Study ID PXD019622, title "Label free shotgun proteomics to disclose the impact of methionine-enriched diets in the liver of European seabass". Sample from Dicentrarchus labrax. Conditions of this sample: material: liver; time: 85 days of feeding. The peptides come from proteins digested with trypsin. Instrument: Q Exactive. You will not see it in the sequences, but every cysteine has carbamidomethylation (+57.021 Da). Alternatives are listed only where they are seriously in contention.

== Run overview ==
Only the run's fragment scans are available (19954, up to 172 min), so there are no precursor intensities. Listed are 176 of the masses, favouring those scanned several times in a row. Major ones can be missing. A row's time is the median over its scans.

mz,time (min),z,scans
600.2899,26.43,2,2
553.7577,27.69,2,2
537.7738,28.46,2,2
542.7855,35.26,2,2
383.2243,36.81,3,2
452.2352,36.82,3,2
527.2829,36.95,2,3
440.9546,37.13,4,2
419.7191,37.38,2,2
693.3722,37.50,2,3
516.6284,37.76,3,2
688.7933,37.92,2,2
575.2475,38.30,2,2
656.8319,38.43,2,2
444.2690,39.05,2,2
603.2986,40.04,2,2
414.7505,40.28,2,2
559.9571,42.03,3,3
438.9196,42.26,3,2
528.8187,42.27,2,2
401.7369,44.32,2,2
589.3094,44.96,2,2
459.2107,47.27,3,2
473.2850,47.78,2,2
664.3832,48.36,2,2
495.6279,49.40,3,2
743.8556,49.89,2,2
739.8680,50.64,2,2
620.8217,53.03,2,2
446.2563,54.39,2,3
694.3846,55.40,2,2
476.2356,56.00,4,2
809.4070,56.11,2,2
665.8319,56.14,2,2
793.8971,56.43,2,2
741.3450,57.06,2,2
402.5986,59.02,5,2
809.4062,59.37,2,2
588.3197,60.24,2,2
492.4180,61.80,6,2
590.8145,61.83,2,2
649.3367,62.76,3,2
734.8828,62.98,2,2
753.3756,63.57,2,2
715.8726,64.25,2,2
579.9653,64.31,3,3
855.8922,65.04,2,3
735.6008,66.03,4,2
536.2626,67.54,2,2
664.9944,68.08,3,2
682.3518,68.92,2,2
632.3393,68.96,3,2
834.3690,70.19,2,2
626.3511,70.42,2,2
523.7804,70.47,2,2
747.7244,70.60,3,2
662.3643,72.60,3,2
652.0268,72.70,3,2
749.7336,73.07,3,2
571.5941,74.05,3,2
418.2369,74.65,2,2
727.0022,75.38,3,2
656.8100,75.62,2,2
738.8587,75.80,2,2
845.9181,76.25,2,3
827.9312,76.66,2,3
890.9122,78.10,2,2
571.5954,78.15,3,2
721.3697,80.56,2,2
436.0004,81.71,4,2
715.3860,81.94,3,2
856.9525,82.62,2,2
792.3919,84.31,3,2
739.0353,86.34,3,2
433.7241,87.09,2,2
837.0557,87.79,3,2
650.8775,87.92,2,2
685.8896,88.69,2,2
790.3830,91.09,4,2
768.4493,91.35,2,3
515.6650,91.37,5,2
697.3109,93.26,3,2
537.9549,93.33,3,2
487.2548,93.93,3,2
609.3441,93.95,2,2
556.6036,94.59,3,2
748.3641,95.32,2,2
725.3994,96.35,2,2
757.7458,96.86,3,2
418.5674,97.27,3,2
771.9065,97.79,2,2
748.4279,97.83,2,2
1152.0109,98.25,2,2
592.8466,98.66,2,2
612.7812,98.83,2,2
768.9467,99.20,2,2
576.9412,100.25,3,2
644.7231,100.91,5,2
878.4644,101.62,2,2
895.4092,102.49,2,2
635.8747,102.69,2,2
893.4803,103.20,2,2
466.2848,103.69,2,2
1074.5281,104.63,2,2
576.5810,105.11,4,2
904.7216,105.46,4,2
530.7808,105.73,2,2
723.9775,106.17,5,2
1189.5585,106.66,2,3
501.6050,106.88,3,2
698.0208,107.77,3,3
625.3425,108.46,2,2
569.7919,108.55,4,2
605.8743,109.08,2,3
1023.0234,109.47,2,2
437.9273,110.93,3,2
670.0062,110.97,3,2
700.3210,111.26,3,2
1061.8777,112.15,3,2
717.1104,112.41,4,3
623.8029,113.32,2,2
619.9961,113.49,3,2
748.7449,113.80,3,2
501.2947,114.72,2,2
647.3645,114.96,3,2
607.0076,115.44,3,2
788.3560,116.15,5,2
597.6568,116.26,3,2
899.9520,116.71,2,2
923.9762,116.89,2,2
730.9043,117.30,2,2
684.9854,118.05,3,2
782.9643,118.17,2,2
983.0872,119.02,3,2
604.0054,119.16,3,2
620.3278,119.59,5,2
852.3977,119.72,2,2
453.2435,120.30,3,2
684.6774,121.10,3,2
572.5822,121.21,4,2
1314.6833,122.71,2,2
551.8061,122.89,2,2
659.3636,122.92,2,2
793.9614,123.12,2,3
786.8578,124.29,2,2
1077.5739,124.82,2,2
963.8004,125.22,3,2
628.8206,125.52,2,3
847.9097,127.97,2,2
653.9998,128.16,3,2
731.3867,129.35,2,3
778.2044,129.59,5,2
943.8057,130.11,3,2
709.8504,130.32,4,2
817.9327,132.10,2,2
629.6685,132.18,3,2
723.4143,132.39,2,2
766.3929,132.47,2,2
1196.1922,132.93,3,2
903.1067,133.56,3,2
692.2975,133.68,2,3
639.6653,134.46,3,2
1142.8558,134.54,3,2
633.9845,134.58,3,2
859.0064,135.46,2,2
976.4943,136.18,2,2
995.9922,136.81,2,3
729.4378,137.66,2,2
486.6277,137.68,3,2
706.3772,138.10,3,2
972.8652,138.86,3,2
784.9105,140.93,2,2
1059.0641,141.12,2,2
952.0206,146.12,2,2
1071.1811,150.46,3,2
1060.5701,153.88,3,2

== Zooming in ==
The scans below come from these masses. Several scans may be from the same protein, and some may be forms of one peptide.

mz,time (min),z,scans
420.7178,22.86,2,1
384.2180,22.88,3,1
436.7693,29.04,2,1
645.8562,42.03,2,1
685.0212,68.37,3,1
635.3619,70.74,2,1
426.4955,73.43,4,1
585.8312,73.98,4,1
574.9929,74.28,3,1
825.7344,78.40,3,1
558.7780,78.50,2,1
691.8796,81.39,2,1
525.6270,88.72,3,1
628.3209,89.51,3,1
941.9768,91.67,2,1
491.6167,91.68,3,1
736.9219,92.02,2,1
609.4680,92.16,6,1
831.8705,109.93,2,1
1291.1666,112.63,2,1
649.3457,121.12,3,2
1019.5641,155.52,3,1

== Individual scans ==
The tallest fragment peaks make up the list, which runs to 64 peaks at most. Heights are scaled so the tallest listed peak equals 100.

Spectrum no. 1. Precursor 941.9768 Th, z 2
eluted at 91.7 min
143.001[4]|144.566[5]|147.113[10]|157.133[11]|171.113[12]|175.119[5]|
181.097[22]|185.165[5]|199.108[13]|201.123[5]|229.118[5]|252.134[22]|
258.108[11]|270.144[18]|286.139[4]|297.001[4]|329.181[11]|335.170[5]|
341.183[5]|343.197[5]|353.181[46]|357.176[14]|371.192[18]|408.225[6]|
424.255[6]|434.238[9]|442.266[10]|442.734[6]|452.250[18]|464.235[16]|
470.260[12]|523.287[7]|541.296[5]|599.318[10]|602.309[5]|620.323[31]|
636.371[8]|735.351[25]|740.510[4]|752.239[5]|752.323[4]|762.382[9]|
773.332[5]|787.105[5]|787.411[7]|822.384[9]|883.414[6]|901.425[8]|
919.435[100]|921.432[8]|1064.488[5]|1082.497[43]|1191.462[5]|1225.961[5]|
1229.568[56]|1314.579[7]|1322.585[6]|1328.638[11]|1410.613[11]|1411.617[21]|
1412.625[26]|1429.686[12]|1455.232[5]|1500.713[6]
Assignments: 147.11 y1 +K, 464.24 y4 +STE, 620.32 y6 +GV, 735.35 y7 +D, 822.38 y8 +S, 919.44 y9 +P, 1082.50 y10 +Y, 1229.57 y11 +F, 1328.64 y12 +V, 1429.69 y13 +T, 1500.71 y14 +A, 602.31 y6-H2O, 901.43 y9-H2O, 1064.49 y10-H2O, 636.37 b7-H2O, 157.13 a2, 171.11 internal-PT-CO, 181.10 internal-PT-H2O, 199.11 internal-PT, 201.12 internal-TV, 252.13 internal-PTA-H2O, 270.14 internal-PTA, 371.19 internal-PTAT, 470.26 internal-PTATV
Candidate: AIPTATVFYPSDGVSTEK
Certainty: confident, 99%
Alternatives: nothing close
Protein: Transketolase (A0A8C4HAT5)

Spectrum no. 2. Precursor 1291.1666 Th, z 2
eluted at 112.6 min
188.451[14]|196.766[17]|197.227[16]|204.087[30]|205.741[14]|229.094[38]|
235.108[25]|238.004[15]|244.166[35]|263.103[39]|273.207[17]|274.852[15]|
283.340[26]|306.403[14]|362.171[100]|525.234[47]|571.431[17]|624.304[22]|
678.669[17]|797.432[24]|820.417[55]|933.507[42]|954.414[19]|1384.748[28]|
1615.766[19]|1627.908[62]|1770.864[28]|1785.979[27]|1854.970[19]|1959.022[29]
Assignments: 244.17 y2 +PK, 820.42 y8, 933.51 y9 +L, 1627.91 y15, 263.10 b2 +DF, 362.17 b3 +V, 525.23 b4 +Y, 624.30 b5 +V, 954.41 b8 +SQD, 1384.75 y13-H2O, 235.11 a2
Candidate: DFVYVSQDPKDQLLLGPTYGTPK
Certainty: probable, 90%
Alternatives: nothing close
Protein: Trifunctional enzyme subunit beta, mitochondrial (hadhb, A0A8C4DLP6)

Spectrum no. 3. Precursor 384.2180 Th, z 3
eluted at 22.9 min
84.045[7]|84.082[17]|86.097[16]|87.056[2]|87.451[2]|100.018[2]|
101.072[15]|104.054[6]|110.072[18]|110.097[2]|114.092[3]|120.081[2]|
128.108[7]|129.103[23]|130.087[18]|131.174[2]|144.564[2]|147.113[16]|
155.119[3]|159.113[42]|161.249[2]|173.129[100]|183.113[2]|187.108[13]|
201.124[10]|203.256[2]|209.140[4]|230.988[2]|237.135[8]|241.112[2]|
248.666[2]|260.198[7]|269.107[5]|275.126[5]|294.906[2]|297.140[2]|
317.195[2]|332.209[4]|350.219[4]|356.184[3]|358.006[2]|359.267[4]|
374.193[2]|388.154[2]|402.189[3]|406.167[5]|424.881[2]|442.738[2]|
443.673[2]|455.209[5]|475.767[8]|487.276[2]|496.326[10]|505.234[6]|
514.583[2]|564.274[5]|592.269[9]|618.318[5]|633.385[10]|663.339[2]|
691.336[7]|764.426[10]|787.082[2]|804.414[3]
Assignments: 147.11 y1 +K, 260.20 y2 +I, 359.27 y3 +V, 496.33 y4 +H, 248.67 y4++, 633.39 y5 +H, 317.20 y5++, 764.43 y6 +M, 475.77 y8++ +SV, 201.12 b2 +TV, 129.10 y1-H2O, 130.09 y1-NH3, 183.11 b2-H2O, 173.13 a2, 159.11 internal-VS-CO, 187.11 internal-VS, 209.14 internal-HV-CO, 237.14 internal-HV, 241.11 internal-MH-CO, 269.11 internal-MH, 275.13 internal-HH, 350.22 internal-HVI, 374.19 internal-HHV, 406.17 internal-MHH, 455.21 internal-SVMH, 487.28 internal-HHVI, 505.23 internal-VMHH, 84.08 K-NH3 immonium, 86.10 L/I immonium, 104.05 M immonium, 110.07 H immonium
Candidate: TVSVMHHVIK
Certainty: confident, 99%
Alternatives: nothing close
Protein: Pyridoxal kinase (A0A8C4D901)

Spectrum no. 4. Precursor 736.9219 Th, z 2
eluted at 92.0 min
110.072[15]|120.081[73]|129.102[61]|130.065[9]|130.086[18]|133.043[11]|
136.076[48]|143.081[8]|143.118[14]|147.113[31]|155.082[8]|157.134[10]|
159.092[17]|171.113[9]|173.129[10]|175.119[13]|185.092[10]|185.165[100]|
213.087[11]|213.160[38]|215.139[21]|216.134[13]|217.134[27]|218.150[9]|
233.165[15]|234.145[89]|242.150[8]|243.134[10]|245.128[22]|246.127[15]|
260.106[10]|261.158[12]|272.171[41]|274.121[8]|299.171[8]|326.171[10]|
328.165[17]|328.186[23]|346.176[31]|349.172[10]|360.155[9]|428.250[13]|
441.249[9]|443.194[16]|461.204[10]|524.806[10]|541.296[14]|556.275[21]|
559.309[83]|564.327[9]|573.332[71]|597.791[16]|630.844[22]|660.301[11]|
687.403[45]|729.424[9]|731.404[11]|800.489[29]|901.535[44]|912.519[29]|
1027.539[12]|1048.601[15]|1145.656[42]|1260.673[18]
Assignments: 147.11 y1 +K, 234.15 y2 +S, 349.17 y3 +D, 559.31 y5 +PL, 687.40 y6 +K, 800.49 y7 +I, 901.54 y8 +T, 1048.60 y9 +F, 524.81 y9++, 1145.66 y10 +P, 573.33 y10++, 1260.67 y11 +D, 630.84 y11++, 213.16 b2 +VI, 328.19 b3 +D, 129.10 y1-H2O, 130.09 y1-NH3, 216.13 y2-H2O, 541.30 y5-H2O, 564.33 y10-H2O++, 185.17 a2, 185.09 internal-DP-CO, 213.09 internal-DP, 215.14 internal-TI, 217.13 internal-PF-CO, 245.13 internal-PF, 326.17 internal-IDP, 328.17 internal-PFT-H2O, 346.18 internal-PFT, 360.16 internal-DPF, 461.20 internal-DPFT, 120.08 F immonium
Candidate: VIDPFTIKPLDSK
Certainty: confident, 99%
Alternatives: nothing close
Protein: Transketolase (A0A8C4HAT5)

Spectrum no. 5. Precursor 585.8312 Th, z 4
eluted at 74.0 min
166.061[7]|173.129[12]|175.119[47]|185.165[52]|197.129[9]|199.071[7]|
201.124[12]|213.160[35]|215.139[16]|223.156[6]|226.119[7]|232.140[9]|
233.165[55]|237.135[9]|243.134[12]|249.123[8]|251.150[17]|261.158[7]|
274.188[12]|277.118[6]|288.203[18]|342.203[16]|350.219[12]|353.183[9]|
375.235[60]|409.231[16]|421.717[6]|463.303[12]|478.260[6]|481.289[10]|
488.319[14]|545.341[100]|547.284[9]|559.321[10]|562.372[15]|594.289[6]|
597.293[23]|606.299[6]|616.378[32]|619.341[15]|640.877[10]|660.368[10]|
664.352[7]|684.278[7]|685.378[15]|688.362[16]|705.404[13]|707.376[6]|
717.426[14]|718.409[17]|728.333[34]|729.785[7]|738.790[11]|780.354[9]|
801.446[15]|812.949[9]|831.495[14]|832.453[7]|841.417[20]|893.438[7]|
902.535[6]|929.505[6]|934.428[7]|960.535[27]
Assignments: 175.12 y1 +R, 274.19 y2 +V, 375.24 y3 +T, 488.32 y4 +I, 545.34 y5 +G, 616.38 y6 +A, 717.43 y7 +T, 832.45 y8 +D, 213.16 b2 +IV, 463.30 b4 +IH, 562.37 b5 +V, 640.88 b11++, 705.40 b12++ +E, 185.17 a2, 173.13 internal-TV-CO, 197.13 internal-IT-H2O, 201.12 internal-TV, 215.14 internal-IT, 223.16 internal-IH-CO, 237.14 internal-HV, 243.13 internal-IE, 251.15 internal-IH, 342.20 internal-IEV, 350.22 internal-VIH
Candidate: IVIHVKPDQHIEVDTAGITVR
Certainty: confident, 99%
Alternatives: nothing close
Protein: Inter-alpha-trypsin inhibitor heavy chain 3b, tandem duplicate 1 (LOC127372346, A0A8P4KPX1)

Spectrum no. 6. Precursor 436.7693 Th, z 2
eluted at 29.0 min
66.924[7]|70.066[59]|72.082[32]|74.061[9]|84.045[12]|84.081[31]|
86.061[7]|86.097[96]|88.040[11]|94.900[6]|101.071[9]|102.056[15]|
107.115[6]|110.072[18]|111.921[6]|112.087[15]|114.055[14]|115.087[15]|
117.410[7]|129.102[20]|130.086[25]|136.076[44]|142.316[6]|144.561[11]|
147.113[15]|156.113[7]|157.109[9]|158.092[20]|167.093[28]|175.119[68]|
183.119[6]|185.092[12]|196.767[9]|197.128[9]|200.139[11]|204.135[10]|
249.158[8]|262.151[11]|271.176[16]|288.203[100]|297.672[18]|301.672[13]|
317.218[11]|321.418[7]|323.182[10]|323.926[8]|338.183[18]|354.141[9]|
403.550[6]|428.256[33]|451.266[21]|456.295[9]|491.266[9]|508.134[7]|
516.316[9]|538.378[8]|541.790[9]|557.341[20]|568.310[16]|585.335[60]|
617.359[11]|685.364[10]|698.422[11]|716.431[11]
Assignments: 175.12 y1 +R, 288.20 y2 +L, 617.36 y5 +SLE, 716.43 y6 +V, 456.30 b4, 585.34 b5 +E, 698.42 b6 +L, 157.11 y1-H2O, 158.09 y1-NH3, 271.18 y2-NH3, 568.31 b5-NH3, 557.34 a5, 428.26 p-NH3++, 72.08 V immonium, 84.05 E-H2O immonium, 86.10 L/I immonium, 102.06 E immonium, 112.09 R-NH3 immonium
Candidate: RVSLELR
Certainty: confident, 98%
Alternatives: nothing close
Protein: Acidic leucine-rich nuclear phosphoprotein 32 family member (LOC127359619, A0A8C4E3Q3)

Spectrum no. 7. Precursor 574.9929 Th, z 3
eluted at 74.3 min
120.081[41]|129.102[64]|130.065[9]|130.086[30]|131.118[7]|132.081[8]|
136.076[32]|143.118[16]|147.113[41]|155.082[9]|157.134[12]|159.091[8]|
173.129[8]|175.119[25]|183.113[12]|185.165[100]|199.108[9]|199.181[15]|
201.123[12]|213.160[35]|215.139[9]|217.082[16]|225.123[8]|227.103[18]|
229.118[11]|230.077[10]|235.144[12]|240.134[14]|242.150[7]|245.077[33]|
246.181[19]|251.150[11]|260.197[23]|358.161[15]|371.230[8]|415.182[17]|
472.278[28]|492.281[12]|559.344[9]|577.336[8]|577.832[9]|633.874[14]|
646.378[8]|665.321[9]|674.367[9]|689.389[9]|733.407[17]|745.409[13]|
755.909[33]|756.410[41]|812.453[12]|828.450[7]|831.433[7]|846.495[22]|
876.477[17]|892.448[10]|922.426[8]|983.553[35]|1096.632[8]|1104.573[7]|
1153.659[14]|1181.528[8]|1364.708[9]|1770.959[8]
Assignments: 147.11 y1 +K, 260.20 y2 +L, 646.38 y5 +KEE, 733.41 y6 +S, 846.50 y7 +L, 983.55 y8 +H, 492.28 y8++, 1096.63 y9 +I, 1153.66 y10 +G, 577.34 y10++, 633.87 y11++ +L, 755.91 y13++ +DE, 812.45 y14++ +L, 213.16 b2 +VL, 129.10 y1-H2O, 130.09 y1-NH3, 371.23 y3-H2O, 689.39 y12-H2O++, 185.17 a2, 358.16 internal-LDE, 415.18 internal-DELG, 756.41 y13++ 13C
Candidate: VLDELGIHLSKEELK
Certainty: confident, 99%
Alternatives: nothing close
Protein: 116 kDa U5 small nuclear ribonucleoprotein component (eftud2, A0A8C4NSU7)

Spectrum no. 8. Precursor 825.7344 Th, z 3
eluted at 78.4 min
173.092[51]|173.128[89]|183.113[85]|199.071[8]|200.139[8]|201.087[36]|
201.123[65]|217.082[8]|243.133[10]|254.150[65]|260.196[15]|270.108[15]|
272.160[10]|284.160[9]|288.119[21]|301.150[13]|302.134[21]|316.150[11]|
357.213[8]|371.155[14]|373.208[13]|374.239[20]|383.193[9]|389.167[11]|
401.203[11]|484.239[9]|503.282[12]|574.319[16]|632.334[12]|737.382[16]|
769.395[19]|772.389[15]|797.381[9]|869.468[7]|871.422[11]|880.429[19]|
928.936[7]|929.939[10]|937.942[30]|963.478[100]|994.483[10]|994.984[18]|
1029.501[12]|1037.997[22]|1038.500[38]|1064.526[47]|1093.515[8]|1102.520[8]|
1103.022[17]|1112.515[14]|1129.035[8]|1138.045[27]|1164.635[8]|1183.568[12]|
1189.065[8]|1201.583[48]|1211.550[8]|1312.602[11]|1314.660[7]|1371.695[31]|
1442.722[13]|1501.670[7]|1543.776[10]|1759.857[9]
Assignments: 260.20 y2 +LK, 374.24 y3 +N, 503.28 y4 +E, 574.32 y5 +A, 737.38 y6 +Y, 963.48 y8 +PE, 1064.53 y9 +T, 1201.58 y10 +H, 1314.66 y11 +L, 1371.70 y12 +G, 1442.72 y13 +A, 1543.78 y14 +T, 772.39 y14++, 1759.86 y16 +SE, 880.43 y16++, 937.94 y17++ +D, 994.48 y18++ +L, 1038.00 y19++ +S, 1102.52 y20++ +E, 1138.05 y21++ +A, 201.12 b2 +VT, 272.16 b3 +A, 401.20 b4 +E, 357.21 y3-NH3, 1183.57 y10-H2O, 871.42 y16-H2O++, 928.94 y17-H2O++, 1093.52 y20-H2O++, 1129.04 y21-H2O++, 183.11 b2-H2O, 254.15 b3-H2O, 383.19 b4-H2O, 173.13 a2, 373.21 a4, 173.09 internal-TA, 199.07 internal-ES-H2O, 201.09 internal-AE, 217.08 internal-ES, 270.11 internal-AES-H2O, 288.12 internal-AES, 302.13 internal-TAE, 316.15 internal-SLD, 389.17 internal-TAES, 994.98 y18++ 13C, 1038.50 y19++ 13C, 1103.02 y20++ 13C
Candidate: VTAESLDSETAGLHTPEYAENLK
Certainty: confident, 99%
Alternatives: nothing close
Protein: Electron transfer flavoprotein-ubiquinone oxidoreductase (etfdh, A0A8C4HPZ1)

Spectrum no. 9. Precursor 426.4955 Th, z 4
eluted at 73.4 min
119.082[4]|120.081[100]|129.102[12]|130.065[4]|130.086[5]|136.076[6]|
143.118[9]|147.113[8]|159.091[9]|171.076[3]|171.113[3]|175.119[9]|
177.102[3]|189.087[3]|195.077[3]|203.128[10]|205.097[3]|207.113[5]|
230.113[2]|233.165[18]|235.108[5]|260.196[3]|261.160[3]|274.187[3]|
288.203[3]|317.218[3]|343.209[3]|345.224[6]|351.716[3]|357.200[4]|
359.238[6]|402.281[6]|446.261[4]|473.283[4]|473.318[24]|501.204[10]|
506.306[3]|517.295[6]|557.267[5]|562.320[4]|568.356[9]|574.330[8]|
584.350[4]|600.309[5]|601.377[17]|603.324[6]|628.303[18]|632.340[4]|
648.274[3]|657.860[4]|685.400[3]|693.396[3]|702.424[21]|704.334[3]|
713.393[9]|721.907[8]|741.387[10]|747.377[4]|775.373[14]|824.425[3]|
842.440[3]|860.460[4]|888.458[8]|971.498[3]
Assignments: 147.11 y1 +K, 402.28 y3 +VR, 473.32 y4 +A, 601.38 y5 +Q, 702.42 y6 +T, 351.72 y6++, 693.40 y12++, 721.91 y13++ +G, 261.16 b2 +IF, 888.46 b8, 129.10 y1-H2O, 130.09 y1-NH3, 584.35 y5-NH3, 685.40 y6-NH3, 713.39 y13-NH3++, 233.17 a2, 860.46 a8, 143.12 internal-GI-CO, 171.11 internal-GI, 177.10 internal-FG-CO, 205.10 internal-FG, 230.11 internal-TQ, 120.08 F immonium
Candidate: IFGIDRDAITQAVRK
Certainty: confident, 99%
Alternatives: nothing close
Protein: Transketolase (A0A8C4HAT5)

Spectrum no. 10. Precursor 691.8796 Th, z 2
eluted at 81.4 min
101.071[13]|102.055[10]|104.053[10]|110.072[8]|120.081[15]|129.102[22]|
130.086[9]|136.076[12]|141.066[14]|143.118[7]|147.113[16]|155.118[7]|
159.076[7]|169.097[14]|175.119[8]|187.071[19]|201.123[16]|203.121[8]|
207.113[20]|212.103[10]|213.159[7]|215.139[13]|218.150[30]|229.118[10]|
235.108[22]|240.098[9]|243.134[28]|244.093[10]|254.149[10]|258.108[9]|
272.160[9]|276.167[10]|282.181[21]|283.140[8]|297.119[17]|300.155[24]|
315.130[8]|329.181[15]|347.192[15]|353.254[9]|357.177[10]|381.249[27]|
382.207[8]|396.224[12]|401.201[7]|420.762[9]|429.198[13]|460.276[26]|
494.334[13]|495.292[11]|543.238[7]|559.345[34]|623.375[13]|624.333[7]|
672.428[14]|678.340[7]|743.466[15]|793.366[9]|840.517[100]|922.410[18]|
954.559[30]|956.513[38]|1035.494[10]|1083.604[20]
Assignments: 147.11 y1 +K, 218.15 y2 +A, 347.19 y3 +E, 460.28 y4 +I, 559.35 y5 +V, 672.43 y6 +I, 743.47 y7 +A, 840.52 y8 +P, 420.76 y8++, 954.56 y9 +N, 1083.60 y10 +E, 187.07 b2 +AD, 300.16 b3 +I, 429.20 b4 +E, 543.24 b5 +N, 129.10 y1-H2O, 130.09 y1-NH3, 201.12 y2-NH3, 329.18 y3-H2O, 159.08 a2, 272.16 a3, 401.20 a4, 169.10 internal-PA, 212.10 internal-NP, 213.16 internal-IV, 215.14 internal-IE-CO, 229.12 internal-DI, 243.13 internal-IE, 244.09 internal-EN, 282.18 internal-PAI, 283.14 internal-NPA, 357.18 internal-IEN, 381.25 internal-PAIV, 396.22 internal-NPAI, 494.33 internal-PAIVI, 623.38 internal-PAIVIE, 102.06 E immonium
Candidate: ADIENPAIVIEAK
Certainty: confident, 99%
Alternatives: nothing close
Protein: Pyridoxal kinase (A0A8C4D901)

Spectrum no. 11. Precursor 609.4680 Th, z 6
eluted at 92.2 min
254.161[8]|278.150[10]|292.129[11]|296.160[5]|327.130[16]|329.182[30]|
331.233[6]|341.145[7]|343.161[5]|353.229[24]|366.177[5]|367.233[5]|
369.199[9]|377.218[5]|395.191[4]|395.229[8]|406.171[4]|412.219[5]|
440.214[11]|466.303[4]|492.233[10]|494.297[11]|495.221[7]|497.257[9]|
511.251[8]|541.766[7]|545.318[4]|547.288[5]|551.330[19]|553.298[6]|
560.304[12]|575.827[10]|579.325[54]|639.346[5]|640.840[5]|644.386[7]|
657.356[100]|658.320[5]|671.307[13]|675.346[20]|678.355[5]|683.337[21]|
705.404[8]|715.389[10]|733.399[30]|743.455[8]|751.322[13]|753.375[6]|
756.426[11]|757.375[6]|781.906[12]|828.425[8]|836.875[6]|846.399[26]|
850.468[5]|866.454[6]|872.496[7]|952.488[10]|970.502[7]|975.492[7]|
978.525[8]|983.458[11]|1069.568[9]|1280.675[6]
Assignments: 369.20 y3 +HGR, 497.26 y4 +Q, 683.34 y5 +W, 846.40 y6 +Y, 983.46 y7 +H, 492.23 y7++, 541.77 y8++ +V, 671.31 y11++ +GSD, 751.32 y12++ +C, 254.16 b2 +RP, 353.23 b3 +V, 579.33 b5 +PE, 733.40 b7 +PG, 715.39 b7-H2O, 551.33 a5, 705.40 a7, 341.15 internal-PNE, 343.16 internal-NEV, 366.18 internal-PGPN, 440.21 internal-PNEV, 495.22 internal-PGPNE, 553.30 internal-PNEVL
Candidate: RPVPEPGPNEVLLQMHSVGICGSDVHYWQHGR
Certainty: probable, 90%
Alternatives: nothing close
Protein: Sorbitol dehydrogenase (sord, A0A8P4G1G2)
Likely co-fragmented peptide: SGFINLDKPANPSSHEVVAWIR (4+, m/z 610.07): 292.13 b3, 545.32 y4, 644.39 y5, 743.46 y6, 872.50 y7, 1280.68 y11

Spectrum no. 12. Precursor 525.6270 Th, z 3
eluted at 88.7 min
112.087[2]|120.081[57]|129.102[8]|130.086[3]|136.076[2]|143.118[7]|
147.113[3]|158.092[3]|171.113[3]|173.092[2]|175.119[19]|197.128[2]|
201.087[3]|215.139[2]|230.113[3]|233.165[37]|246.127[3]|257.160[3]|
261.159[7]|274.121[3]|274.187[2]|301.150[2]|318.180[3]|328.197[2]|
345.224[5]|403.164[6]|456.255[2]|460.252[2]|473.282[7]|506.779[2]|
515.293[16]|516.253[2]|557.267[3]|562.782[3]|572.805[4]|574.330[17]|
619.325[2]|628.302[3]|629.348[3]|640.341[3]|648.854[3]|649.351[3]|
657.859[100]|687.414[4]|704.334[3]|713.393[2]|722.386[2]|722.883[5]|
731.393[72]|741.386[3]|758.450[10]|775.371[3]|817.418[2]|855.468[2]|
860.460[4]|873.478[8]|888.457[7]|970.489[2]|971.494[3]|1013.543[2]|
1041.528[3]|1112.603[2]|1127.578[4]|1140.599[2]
Against scan 9, the neutral mass is about 128.09 Da lighter. The peaks in common include that scan's b2 and b8. Shifted by that mass, divided by the ion's charge: that scan's y3 to 274.19 (y2 here), y4 to 345.22 (y3 here), y5 to 473.28 (y4 here), y6 to 574.33 (y5 here), y12++ to 629.35 (y11++ here).
Assignments: 175.12 y1 +R, 274.19 y2 +V, 345.22 y3 +A, 473.28 y4 +Q, 574.33 y5 +T, 687.41 y6 +I, 758.45 y7 +A, 873.48 y8 +D, 515.29 y9++ +R, 572.81 y10++ +D, 629.35 y11++ +I, 657.86 y12++ +G, 731.39 y13++ +F, 261.16 b2 +IF, 318.18 b3 +G, 817.42 b7, 888.46 b8 +A, 158.09 y1-NH3, 257.16 y2-NH3, 328.20 y3-NH3, 456.26 y4-NH3, 855.47 y8-H2O, 506.78 y9-NH3++, 1127.58 y10-NH3, 648.85 y12-H2O++, 649.35 y12-NH3++, 722.39 y13-H2O++, 722.88 y13-NH3++, 233.17 a2, 860.46 a8, 143.12 internal-GI-CO, 171.11 internal-GI, 197.13 internal-IT-H2O, 215.14 internal-IT, 230.11 internal-TQ, 301.15 internal-TQA, 112.09 R-NH3 immonium, 120.08 F immonium
Candidate: IFGIDRDAITQAVR
Certainty: confident, 99%
Alternatives: nothing close
Protein: Transketolase (A0A8C4HAT5)

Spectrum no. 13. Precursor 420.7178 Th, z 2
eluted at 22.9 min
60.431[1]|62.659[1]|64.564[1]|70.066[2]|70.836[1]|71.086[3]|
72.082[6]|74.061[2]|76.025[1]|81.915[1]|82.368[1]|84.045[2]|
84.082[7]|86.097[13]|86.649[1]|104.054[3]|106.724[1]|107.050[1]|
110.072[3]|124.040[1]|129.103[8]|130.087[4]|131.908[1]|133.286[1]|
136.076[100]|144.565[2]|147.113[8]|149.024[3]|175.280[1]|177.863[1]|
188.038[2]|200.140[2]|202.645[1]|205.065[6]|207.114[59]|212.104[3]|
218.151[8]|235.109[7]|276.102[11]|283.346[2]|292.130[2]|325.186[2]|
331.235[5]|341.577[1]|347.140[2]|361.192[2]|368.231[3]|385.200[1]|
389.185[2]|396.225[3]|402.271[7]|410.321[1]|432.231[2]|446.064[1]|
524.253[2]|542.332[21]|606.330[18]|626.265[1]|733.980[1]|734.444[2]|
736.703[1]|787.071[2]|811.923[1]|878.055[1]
Assignments: 147.11 y1 +K, 218.15 y2 +A, 331.24 y3 +L, 402.27 y4 +A, 606.33 y6 +GM(ox), 385.20 y7++ +Y, 235.11 b2 +AY, 292.13 b3 +G, 129.10 y1-H2O, 130.09 y1-NH3, 200.14 y2-H2O, 542.33 y6-CH4SO, 207.11 a2, 205.07 internal-GM(ox), 276.10 internal-GM(ox)A, 389.19 internal-GM(ox)AL, 84.08 K-NH3 immonium, 86.10 L/I immonium, 104.05 M immonium, 136.08 Y immonium
Candidate: AYGM(ox)ALAK
Certainty: confident, 99%
Alternatives: nothing close
Protein: Transketolase (A0A8C4HAT5)

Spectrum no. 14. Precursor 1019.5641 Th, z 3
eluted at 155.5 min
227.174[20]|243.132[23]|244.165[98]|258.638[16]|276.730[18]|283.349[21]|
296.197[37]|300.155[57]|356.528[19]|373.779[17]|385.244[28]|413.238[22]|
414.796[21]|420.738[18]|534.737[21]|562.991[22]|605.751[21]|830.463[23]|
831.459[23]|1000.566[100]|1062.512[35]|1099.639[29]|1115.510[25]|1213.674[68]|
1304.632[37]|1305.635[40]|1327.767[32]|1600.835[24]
Assignments: 244.17 y2 +PK, 830.46 y8, 1000.57 y10 +GL, 1099.64 y11 +V, 1213.67 y12 +N, 243.13 b2 +IE, 300.16 b3 +G, 413.24 b4 +I, 1062.51 b10, 1304.63 b12 +LE, 385.24 a4, 227.17 internal-LL, 831.46 y8 13C, 1305.64 b12 13C
Candidate: IEGITAEFSNLELLSLINVGLTSVADIPK
Certainty: probable, 90%
Alternatives: nothing close
Protein: Acidic leucine-rich nuclear phosphoprotein 32 family member (LOC127359619, A0A8C4E3Q3)

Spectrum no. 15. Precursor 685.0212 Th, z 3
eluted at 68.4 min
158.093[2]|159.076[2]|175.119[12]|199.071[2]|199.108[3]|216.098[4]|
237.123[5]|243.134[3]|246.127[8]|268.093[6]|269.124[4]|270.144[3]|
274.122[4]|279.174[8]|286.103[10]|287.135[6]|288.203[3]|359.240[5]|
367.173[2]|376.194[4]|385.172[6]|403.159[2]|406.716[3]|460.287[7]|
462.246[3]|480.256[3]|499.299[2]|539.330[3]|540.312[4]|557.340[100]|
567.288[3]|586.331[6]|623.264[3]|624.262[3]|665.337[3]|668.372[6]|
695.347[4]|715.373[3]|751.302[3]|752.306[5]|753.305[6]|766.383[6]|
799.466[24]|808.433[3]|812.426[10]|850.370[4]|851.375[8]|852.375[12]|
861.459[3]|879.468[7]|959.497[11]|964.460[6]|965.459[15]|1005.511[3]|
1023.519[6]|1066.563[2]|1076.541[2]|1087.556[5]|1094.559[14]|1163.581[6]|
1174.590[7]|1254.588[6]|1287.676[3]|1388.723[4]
Assignments: 175.12 y1 +R, 288.20 y2 +L, 359.24 y3 +A, 460.29 y4 +T, 557.34 y5 +P, 279.17 y5++, 799.47 y7 +LE, 959.50 y8 +C, 480.26 y8++, 1087.56 y10 +GA, 1174.59 y11 +S, 1287.68 y12 +L, 1388.72 y13 +T, 159.08 b2 +AS, 287.14 b3 +Q, 665.34 b7, 766.38 b8 +T, 879.47 b9 +L, 1023.52 b11 +SG, 1094.56 b12 +A, 1254.59 b13 +C, 158.09 y1-NH3, 539.33 y5-H2O, 540.31 y5-NH3, 668.37 y6-H2O, 269.12 b3-H2O, 861.46 b9-H2O, 1005.51 b11-H2O, 1076.54 b12-H2O, 1066.56 a12, 199.11 internal-PT, 216.10 internal-SQ, 243.13 internal-LE, 246.13 internal-CL-CO, 270.14 internal-PTA, 274.12 internal-CL, 367.17 internal-GAHT
Candidate: ASQIGAHTLSGACLEPTALR
Certainty: confident, 99%
Alternatives: nothing close
Protein: Electron transfer flavoprotein-ubiquinone oxidoreductase (etfdh, A0A8C4HPZ1)

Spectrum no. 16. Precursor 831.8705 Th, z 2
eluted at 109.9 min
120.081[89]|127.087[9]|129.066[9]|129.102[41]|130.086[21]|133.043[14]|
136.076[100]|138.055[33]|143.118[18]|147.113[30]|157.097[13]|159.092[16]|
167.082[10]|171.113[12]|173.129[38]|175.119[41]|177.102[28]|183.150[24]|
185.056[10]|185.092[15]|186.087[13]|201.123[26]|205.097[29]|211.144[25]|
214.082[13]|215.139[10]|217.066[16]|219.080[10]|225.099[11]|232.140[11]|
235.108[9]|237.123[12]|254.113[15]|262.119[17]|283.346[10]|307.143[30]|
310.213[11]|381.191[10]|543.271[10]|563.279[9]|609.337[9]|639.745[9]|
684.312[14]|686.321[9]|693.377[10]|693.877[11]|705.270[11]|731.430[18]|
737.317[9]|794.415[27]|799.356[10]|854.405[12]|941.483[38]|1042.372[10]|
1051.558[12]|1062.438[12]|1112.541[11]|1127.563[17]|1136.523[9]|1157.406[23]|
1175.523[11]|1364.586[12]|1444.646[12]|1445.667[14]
Assignments: 175.12 y1 +R, 232.14 y2 +G, 609.34 y5 +TYL, 794.42 y7 +GQ, 941.48 y8 +F, 1127.56 y9 +W, 1444.65 y12 +DSD, 219.08 b2 +AM(ox), 120.08 F immonium, 136.08 Y immonium, 159.09 W immonium
Candidate: AM(ox)DSDWFGQTYLGR
Certainty: probable, 90%
Alternatives: nothing close
Protein: Trifunctional enzyme subunit beta, mitochondrial (hadhb, A0A8C4DLP6)

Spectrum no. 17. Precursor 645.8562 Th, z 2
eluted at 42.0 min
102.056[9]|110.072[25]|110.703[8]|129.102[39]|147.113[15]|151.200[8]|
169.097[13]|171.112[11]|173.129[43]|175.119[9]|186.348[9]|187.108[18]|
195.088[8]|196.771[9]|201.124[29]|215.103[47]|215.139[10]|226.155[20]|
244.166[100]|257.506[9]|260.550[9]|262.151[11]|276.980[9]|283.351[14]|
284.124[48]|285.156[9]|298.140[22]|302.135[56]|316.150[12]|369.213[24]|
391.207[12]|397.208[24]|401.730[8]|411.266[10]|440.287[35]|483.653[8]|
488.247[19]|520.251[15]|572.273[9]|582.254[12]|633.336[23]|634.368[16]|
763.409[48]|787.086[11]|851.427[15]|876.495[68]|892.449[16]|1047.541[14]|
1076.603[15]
Assignments: 147.11 y1 +K, 244.17 y2 +P, 440.29 y4 +PV, 634.37 y6 +GH, 763.41 y7 +E, 876.50 y8 +L, 1076.60 y10 +SI, 215.10 b2 +VD, 302.14 b3 +S, 851.43 b8, 1047.54 b10 +PV, 129.10 y1-H2O, 226.16 y2-H2O, 284.12 b3-H2O, 397.21 b4-H2O, 187.11 a2, 173.13 internal-SI-CO, 195.09 internal-GH, 201.12 internal-SI, 298.14 internal-DSI-H2O, 316.15 internal-DSI, 391.21 internal-GHPV, 102.06 E immonium, 110.07 H immonium
Candidate: VDSILEGHPVPK
Certainty: confident, 99%
Alternatives: nothing close
Protein: Transketolase (A0A8C4HAT5)

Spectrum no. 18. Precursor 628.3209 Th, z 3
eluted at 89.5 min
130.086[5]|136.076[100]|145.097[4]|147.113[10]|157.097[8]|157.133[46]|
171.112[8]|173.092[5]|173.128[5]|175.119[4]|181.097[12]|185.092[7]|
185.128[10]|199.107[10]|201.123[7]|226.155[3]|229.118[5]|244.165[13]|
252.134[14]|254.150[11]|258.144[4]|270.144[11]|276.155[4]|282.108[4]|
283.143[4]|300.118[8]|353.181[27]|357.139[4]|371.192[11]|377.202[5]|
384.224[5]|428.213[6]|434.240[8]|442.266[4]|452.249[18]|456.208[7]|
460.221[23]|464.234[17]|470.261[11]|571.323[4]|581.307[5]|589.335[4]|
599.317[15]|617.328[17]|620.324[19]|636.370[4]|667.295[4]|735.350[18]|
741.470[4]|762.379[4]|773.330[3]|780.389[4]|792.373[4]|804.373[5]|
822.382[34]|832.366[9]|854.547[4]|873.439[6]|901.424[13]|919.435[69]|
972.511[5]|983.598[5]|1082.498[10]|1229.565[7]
The same neutral mass as scan 1, in a different charge state, but 2 min earlier. Recurring here: scan 1's y1, y4, y6, y7, y8, y9, y10 and y11.
Assignments: 147.11 y1 +K, 276.16 y2 +E, 377.20 y3 +T, 464.23 y4 +S, 620.32 y6 +GV, 735.35 y7 +D, 822.38 y8 +S, 919.44 y9 +P, 460.22 y9++, 1082.50 y10 +Y, 1229.57 y11 +F, 185.13 b2 +AI, 130.09 y1-NH3, 258.14 y2-H2O, 804.37 y8-H2O, 901.42 y9-H2O, 636.37 b7-H2O, 157.13 a2, 145.10 internal-TA-CO, 157.10 internal-GV, 171.11 internal-PT-CO, 173.09 internal-TA, 173.13 internal-TV-CO, 181.10 internal-PT-H2O, 185.09 internal-PS, 199.11 internal-PT, 201.12 internal-TV, 252.13 internal-PTA-H2O, 270.14 internal-PTA, 282.11 internal-PSD-H2O, 300.12 internal-PSD, 357.14 internal-PSDG, 371.19 internal-PTAT, 456.21 internal-PSDGV, 470.26 internal-PTATV, 617.33 internal-PTATVF, 136.08 Y immonium
Candidate: AIPTATVFYPSDGVSTEK
Certainty: confident, 99%
Alternatives: nothing close
Protein: Transketolase (A0A8C4HAT5)

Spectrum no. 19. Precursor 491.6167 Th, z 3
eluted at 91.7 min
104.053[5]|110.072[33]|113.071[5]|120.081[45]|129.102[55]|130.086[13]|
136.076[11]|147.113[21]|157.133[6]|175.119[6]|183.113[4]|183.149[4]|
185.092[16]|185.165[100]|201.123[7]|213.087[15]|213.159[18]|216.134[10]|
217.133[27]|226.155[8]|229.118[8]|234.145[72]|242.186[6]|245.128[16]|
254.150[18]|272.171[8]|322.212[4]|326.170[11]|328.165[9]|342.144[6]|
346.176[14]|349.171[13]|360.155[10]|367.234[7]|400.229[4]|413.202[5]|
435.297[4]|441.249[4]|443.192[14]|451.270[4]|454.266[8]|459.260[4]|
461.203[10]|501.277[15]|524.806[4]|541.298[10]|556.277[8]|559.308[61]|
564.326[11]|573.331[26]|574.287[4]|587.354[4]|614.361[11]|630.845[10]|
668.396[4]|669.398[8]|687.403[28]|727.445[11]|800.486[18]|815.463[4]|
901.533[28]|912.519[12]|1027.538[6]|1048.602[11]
The same neutral mass as scan 4, in a different charge state and at about the same time. The peaks in common include that scan's y5, y6, y7, y8, y9, y9++, y10++ and y11++.
Assignments: 147.11 y1 +K, 234.15 y2 +S, 349.17 y3 +D, 559.31 y5 +PL, 687.40 y6 +K, 800.49 y7 +I, 901.53 y8 +T, 451.27 y8++, 1048.60 y9 +F, 524.81 y9++, 573.33 y10++ +P, 630.85 y11++ +D, 213.16 b2 +VI, 129.10 y1-H2O, 130.09 y1-NH3, 216.13 y2-H2O, 541.30 y5-H2O, 669.40 y6-H2O, 564.33 y10-H2O++, 185.17 a2, 185.09 internal-DP-CO, 201.12 internal-ID-CO, 213.09 internal-DP, 217.13 internal-PF-CO, 226.16 internal-KP, 229.12 internal-ID, 242.19 internal-IK, 245.13 internal-PF, 326.17 internal-IDP, 328.17 internal-PFT-H2O, 346.18 internal-PFT, 360.16 internal-DPF, 413.20 internal-PLDS, 454.27 internal-KPLD, 459.26 internal-PFTI, 461.20 internal-DPFT, 587.35 internal-PFTIK, 120.08 F immonium
Candidate: VIDPFTIKPLDSK
Certainty: confident, 99%
Alternatives: nothing close
Protein: Transketolase (A0A8C4HAT5)

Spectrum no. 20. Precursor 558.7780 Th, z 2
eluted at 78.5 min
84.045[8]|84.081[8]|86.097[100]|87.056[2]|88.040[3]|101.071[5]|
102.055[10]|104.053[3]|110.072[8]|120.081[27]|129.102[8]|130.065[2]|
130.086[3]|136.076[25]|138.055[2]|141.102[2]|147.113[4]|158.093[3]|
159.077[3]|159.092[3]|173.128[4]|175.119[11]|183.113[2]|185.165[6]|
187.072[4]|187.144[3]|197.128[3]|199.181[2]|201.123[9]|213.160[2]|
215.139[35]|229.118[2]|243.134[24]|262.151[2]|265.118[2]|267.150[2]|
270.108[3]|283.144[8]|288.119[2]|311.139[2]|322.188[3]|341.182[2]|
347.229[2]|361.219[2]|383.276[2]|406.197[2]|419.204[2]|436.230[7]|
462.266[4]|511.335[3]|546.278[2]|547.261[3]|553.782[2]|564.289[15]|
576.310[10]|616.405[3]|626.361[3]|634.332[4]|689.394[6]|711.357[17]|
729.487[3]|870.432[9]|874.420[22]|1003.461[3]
Assignments: 175.12 y1 +R, 322.19 y2 +F, 436.23 y3 +N, 564.29 y4 +Q, 711.36 y5 +F, 874.42 y6 +Y, 1003.46 y7 +E, 243.13 b2 +LE, 406.20 b3 +Y, 158.09 y1-NH3, 419.20 y3-NH3, 546.28 y4-H2O, 547.26 y4-NH3, 215.14 a2, 283.14 internal-YF-CO, 311.14 internal-YF, 84.05 E-H2O immonium, 86.10 L/I immonium, 87.06 N immonium, 101.07 Q immonium, 102.06 E immonium, 120.08 F immonium, 136.08 Y immonium
Candidate: LEYFQNFR
Certainty: confident, 99%
Alternatives: nothing close
Protein: Chromosome 4 open reading frame 33 (cunh4orf33, A0A8P4KH41)

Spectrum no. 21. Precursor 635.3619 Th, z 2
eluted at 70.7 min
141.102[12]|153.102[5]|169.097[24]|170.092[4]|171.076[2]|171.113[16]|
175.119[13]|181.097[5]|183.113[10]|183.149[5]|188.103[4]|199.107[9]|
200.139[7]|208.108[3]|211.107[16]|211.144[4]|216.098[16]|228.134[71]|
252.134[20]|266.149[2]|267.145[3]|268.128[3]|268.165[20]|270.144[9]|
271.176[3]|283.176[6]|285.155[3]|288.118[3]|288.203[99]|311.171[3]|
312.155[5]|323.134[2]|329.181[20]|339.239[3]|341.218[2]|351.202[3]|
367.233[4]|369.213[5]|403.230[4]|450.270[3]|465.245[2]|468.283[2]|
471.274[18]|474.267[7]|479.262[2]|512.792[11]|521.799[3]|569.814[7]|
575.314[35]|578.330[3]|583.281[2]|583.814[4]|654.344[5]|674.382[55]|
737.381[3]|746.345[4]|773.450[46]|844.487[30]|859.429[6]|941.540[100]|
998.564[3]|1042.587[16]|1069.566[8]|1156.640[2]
Assignments: 175.12 y1 +R, 288.20 y2 +L, 403.23 y3 +D, 474.27 y4 +A, 575.31 y5 +T, 674.38 y6 +V, 773.45 y7 +V, 844.49 y8 +A, 941.54 y9 +P, 471.27 y9++, 1042.59 y10 +T, 521.80 y10++, 1156.64 y11 +N, 228.13 b2 +IN, 329.18 b3 +T, 271.18 y2-NH3, 512.79 y10-H2O++, 569.81 y11-H2O++, 211.11 b2-NH3, 311.17 b3-H2O, 312.16 b3-NH3, 479.26 b5-H2O, 578.33 b6-H2O, 200.14 a2, 141.10 internal-PA-CO, 169.10 internal-PA, 171.11 internal-AV, 181.10 internal-TP-H2O, 188.10 internal-NT-CO, 199.11 internal-TP, 216.10 internal-NT, 252.13 internal-TPA-H2O, 268.17 internal-PAV, 270.14 internal-TPA, 288.12 internal-TAD, 367.23 internal-PAVV, 369.21 internal-TPAV, 468.28 internal-PAVVT
Candidate: INTPAVVTADLR
Certainty: confident, 99%
Alternatives: nothing close
Protein: Electron transfer flavoprotein subunit beta (A0A8C4DI77)

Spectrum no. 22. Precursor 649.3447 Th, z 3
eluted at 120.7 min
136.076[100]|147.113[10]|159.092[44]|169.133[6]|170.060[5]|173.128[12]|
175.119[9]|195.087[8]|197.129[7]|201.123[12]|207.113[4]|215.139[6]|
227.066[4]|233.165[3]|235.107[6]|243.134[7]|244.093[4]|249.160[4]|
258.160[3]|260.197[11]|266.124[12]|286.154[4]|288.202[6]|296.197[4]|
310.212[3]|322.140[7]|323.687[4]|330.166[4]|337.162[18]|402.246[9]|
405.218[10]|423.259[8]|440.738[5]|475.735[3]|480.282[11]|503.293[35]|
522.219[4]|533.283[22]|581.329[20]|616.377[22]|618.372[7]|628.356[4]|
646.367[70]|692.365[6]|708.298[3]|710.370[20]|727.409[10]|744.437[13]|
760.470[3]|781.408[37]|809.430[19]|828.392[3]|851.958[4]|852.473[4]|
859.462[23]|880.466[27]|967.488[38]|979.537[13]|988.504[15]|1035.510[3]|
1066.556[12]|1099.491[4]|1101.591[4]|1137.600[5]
Assignments: 147.11 y1 +K, 260.20 y2 +L, 423.26 y3 +Y, 480.28 y4 +G, 581.33 y5 +T, 710.37 y6 +E, 781.41 y7 +A, 967.49 y8 +W, 1066.56 y9 +V, 1137.60 y10 +A, 195.09 b2 +GH, 266.12 b3 +A, 337.16 b4 +A, 533.28 b6 +PV, 646.37 b7 +L, 323.69 b7++, 809.43 b8 +Y, 405.22 b8++, 880.47 b9 +A, 440.74 b9++, 979.54 b10 +V, 692.37 y6-H2O, 475.74 y8-NH3++, 628.36 b7-H2O, 618.37 a7, 852.47 a9, 169.13 internal-PV-CO, 197.13 internal-PV, 207.11 internal-YA-CO, 235.11 internal-YA, 258.16 internal-VW-CO, 286.15 internal-VW, 310.21 internal-PVL, 322.14 internal-TGY, 136.08 Y immonium, 159.09 W immonium
Candidate: GHAAPVLYAVWAETGYLK
Certainty: confident, 99%
Alternatives: nothing close
Protein: Transketolase (A0A8C4HAT5)

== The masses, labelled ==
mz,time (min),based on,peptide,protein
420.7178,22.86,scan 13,AYGM(ox)ALAK,Transketolase (A0A8C4HAT5)
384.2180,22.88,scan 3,TVSVMHHVIK,Pyridoxal kinase (A0A8C4D901)
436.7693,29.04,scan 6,RVSLELR,Acidic leucine-rich nuclear phosphoprotein 32 family member (A0A8C4E3Q3)
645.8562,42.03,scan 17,VDSILEGHPVPK,Transketolase (A0A8C4HAT5)
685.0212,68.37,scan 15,ASQIGAHTLSGACLEPTALR,etfdh
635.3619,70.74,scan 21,INTPAVVTADLR,Electron transfer flavoprotein subunit beta (A0A8C4DI77)
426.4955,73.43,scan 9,IFGIDRDAITQAVRK,Transketolase (A0A8C4HAT5)
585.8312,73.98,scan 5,IVIHVKPDQHIEVDTAGITVR,"Inter-alpha-trypsin inhibitor heavy chain 3b, tandem duplicate 1 (A0A8P4KPX1)"
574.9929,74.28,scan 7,VLDELGIHLSKEELK,eftud2
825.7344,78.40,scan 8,VTAESLDSETAGLHTPEYAENLK,etfdh
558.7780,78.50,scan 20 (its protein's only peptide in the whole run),LEYFQNFR,cunh4orf33 (rests on one peptide)
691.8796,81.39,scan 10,ADIENPAIVIEAK,Pyridoxal kinase (A0A8C4D901)
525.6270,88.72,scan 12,IFGIDRDAITQAVR,Transketolase (A0A8C4HAT5)
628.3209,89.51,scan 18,AIPTATVFYPSDGVSTEK,Transketolase (A0A8C4HAT5)
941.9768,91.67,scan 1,AIPTATVFYPSDGVSTEK,Transketolase (A0A8C4HAT5)
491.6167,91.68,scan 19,VIDPFTIKPLDSK,Transketolase (A0A8C4HAT5)
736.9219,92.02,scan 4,VIDPFTIKPLDSK,Transketolase (A0A8C4HAT5)
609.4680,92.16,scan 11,RPVPEPGPNEVLLQMHSVGICGSDVHYWQHGR,sord
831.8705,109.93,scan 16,AM(ox)DSDWFGQTYLGR,hadhb
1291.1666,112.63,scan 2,DFVYVSQDPKDQLLLGPTYGTPK,hadhb
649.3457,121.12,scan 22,GHAAPVLYAVWAETGYLK,Transketolase (A0A8C4HAT5)
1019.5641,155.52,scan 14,IEGITAEFSNLELLSLINVGLTSVADIPK,Acidic leucine-rich nuclear phosphoprotein 32 family member (A0A8C4E3Q3)

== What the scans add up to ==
- Scans 1, 4, 9, 12, 13, 17, 18, 19 and 22: 7 peptides of Transketolase (A0A8C4HAT5). These scans cover residues 89-106, 116-127, 334-341, 453-470, 545-557 and 618-632 of its 639 residues.
- Scans 2 and 16: 2 peptides of Trifunctional enzyme subunit beta, mitochondrial (hadhb, A0A8C4DLP6). These scans cover residues 342-364 and 395-408 of its 477 residues.
- Scans 3 and 10: 2 peptides of Pyridoxal kinase (A0A8C4D901). These scans cover residues 255-264 and 294-306 of its 312 residues.
- Scans 6 and 14: 2 peptides of Acidic leucine-rich nuclear phosphoprotein 32 family member (LOC127359619, A0A8C4E3Q3). These scans cover residues 6-12 and 34-62 of its 253 residues.
- Scans 8 and 15: 2 peptides of Electron transfer flavoprotein-ubiquinone oxidoreductase (etfdh, A0A8C4HPZ1). These scans cover residues 113-132 and 425-447 of its 624 residues.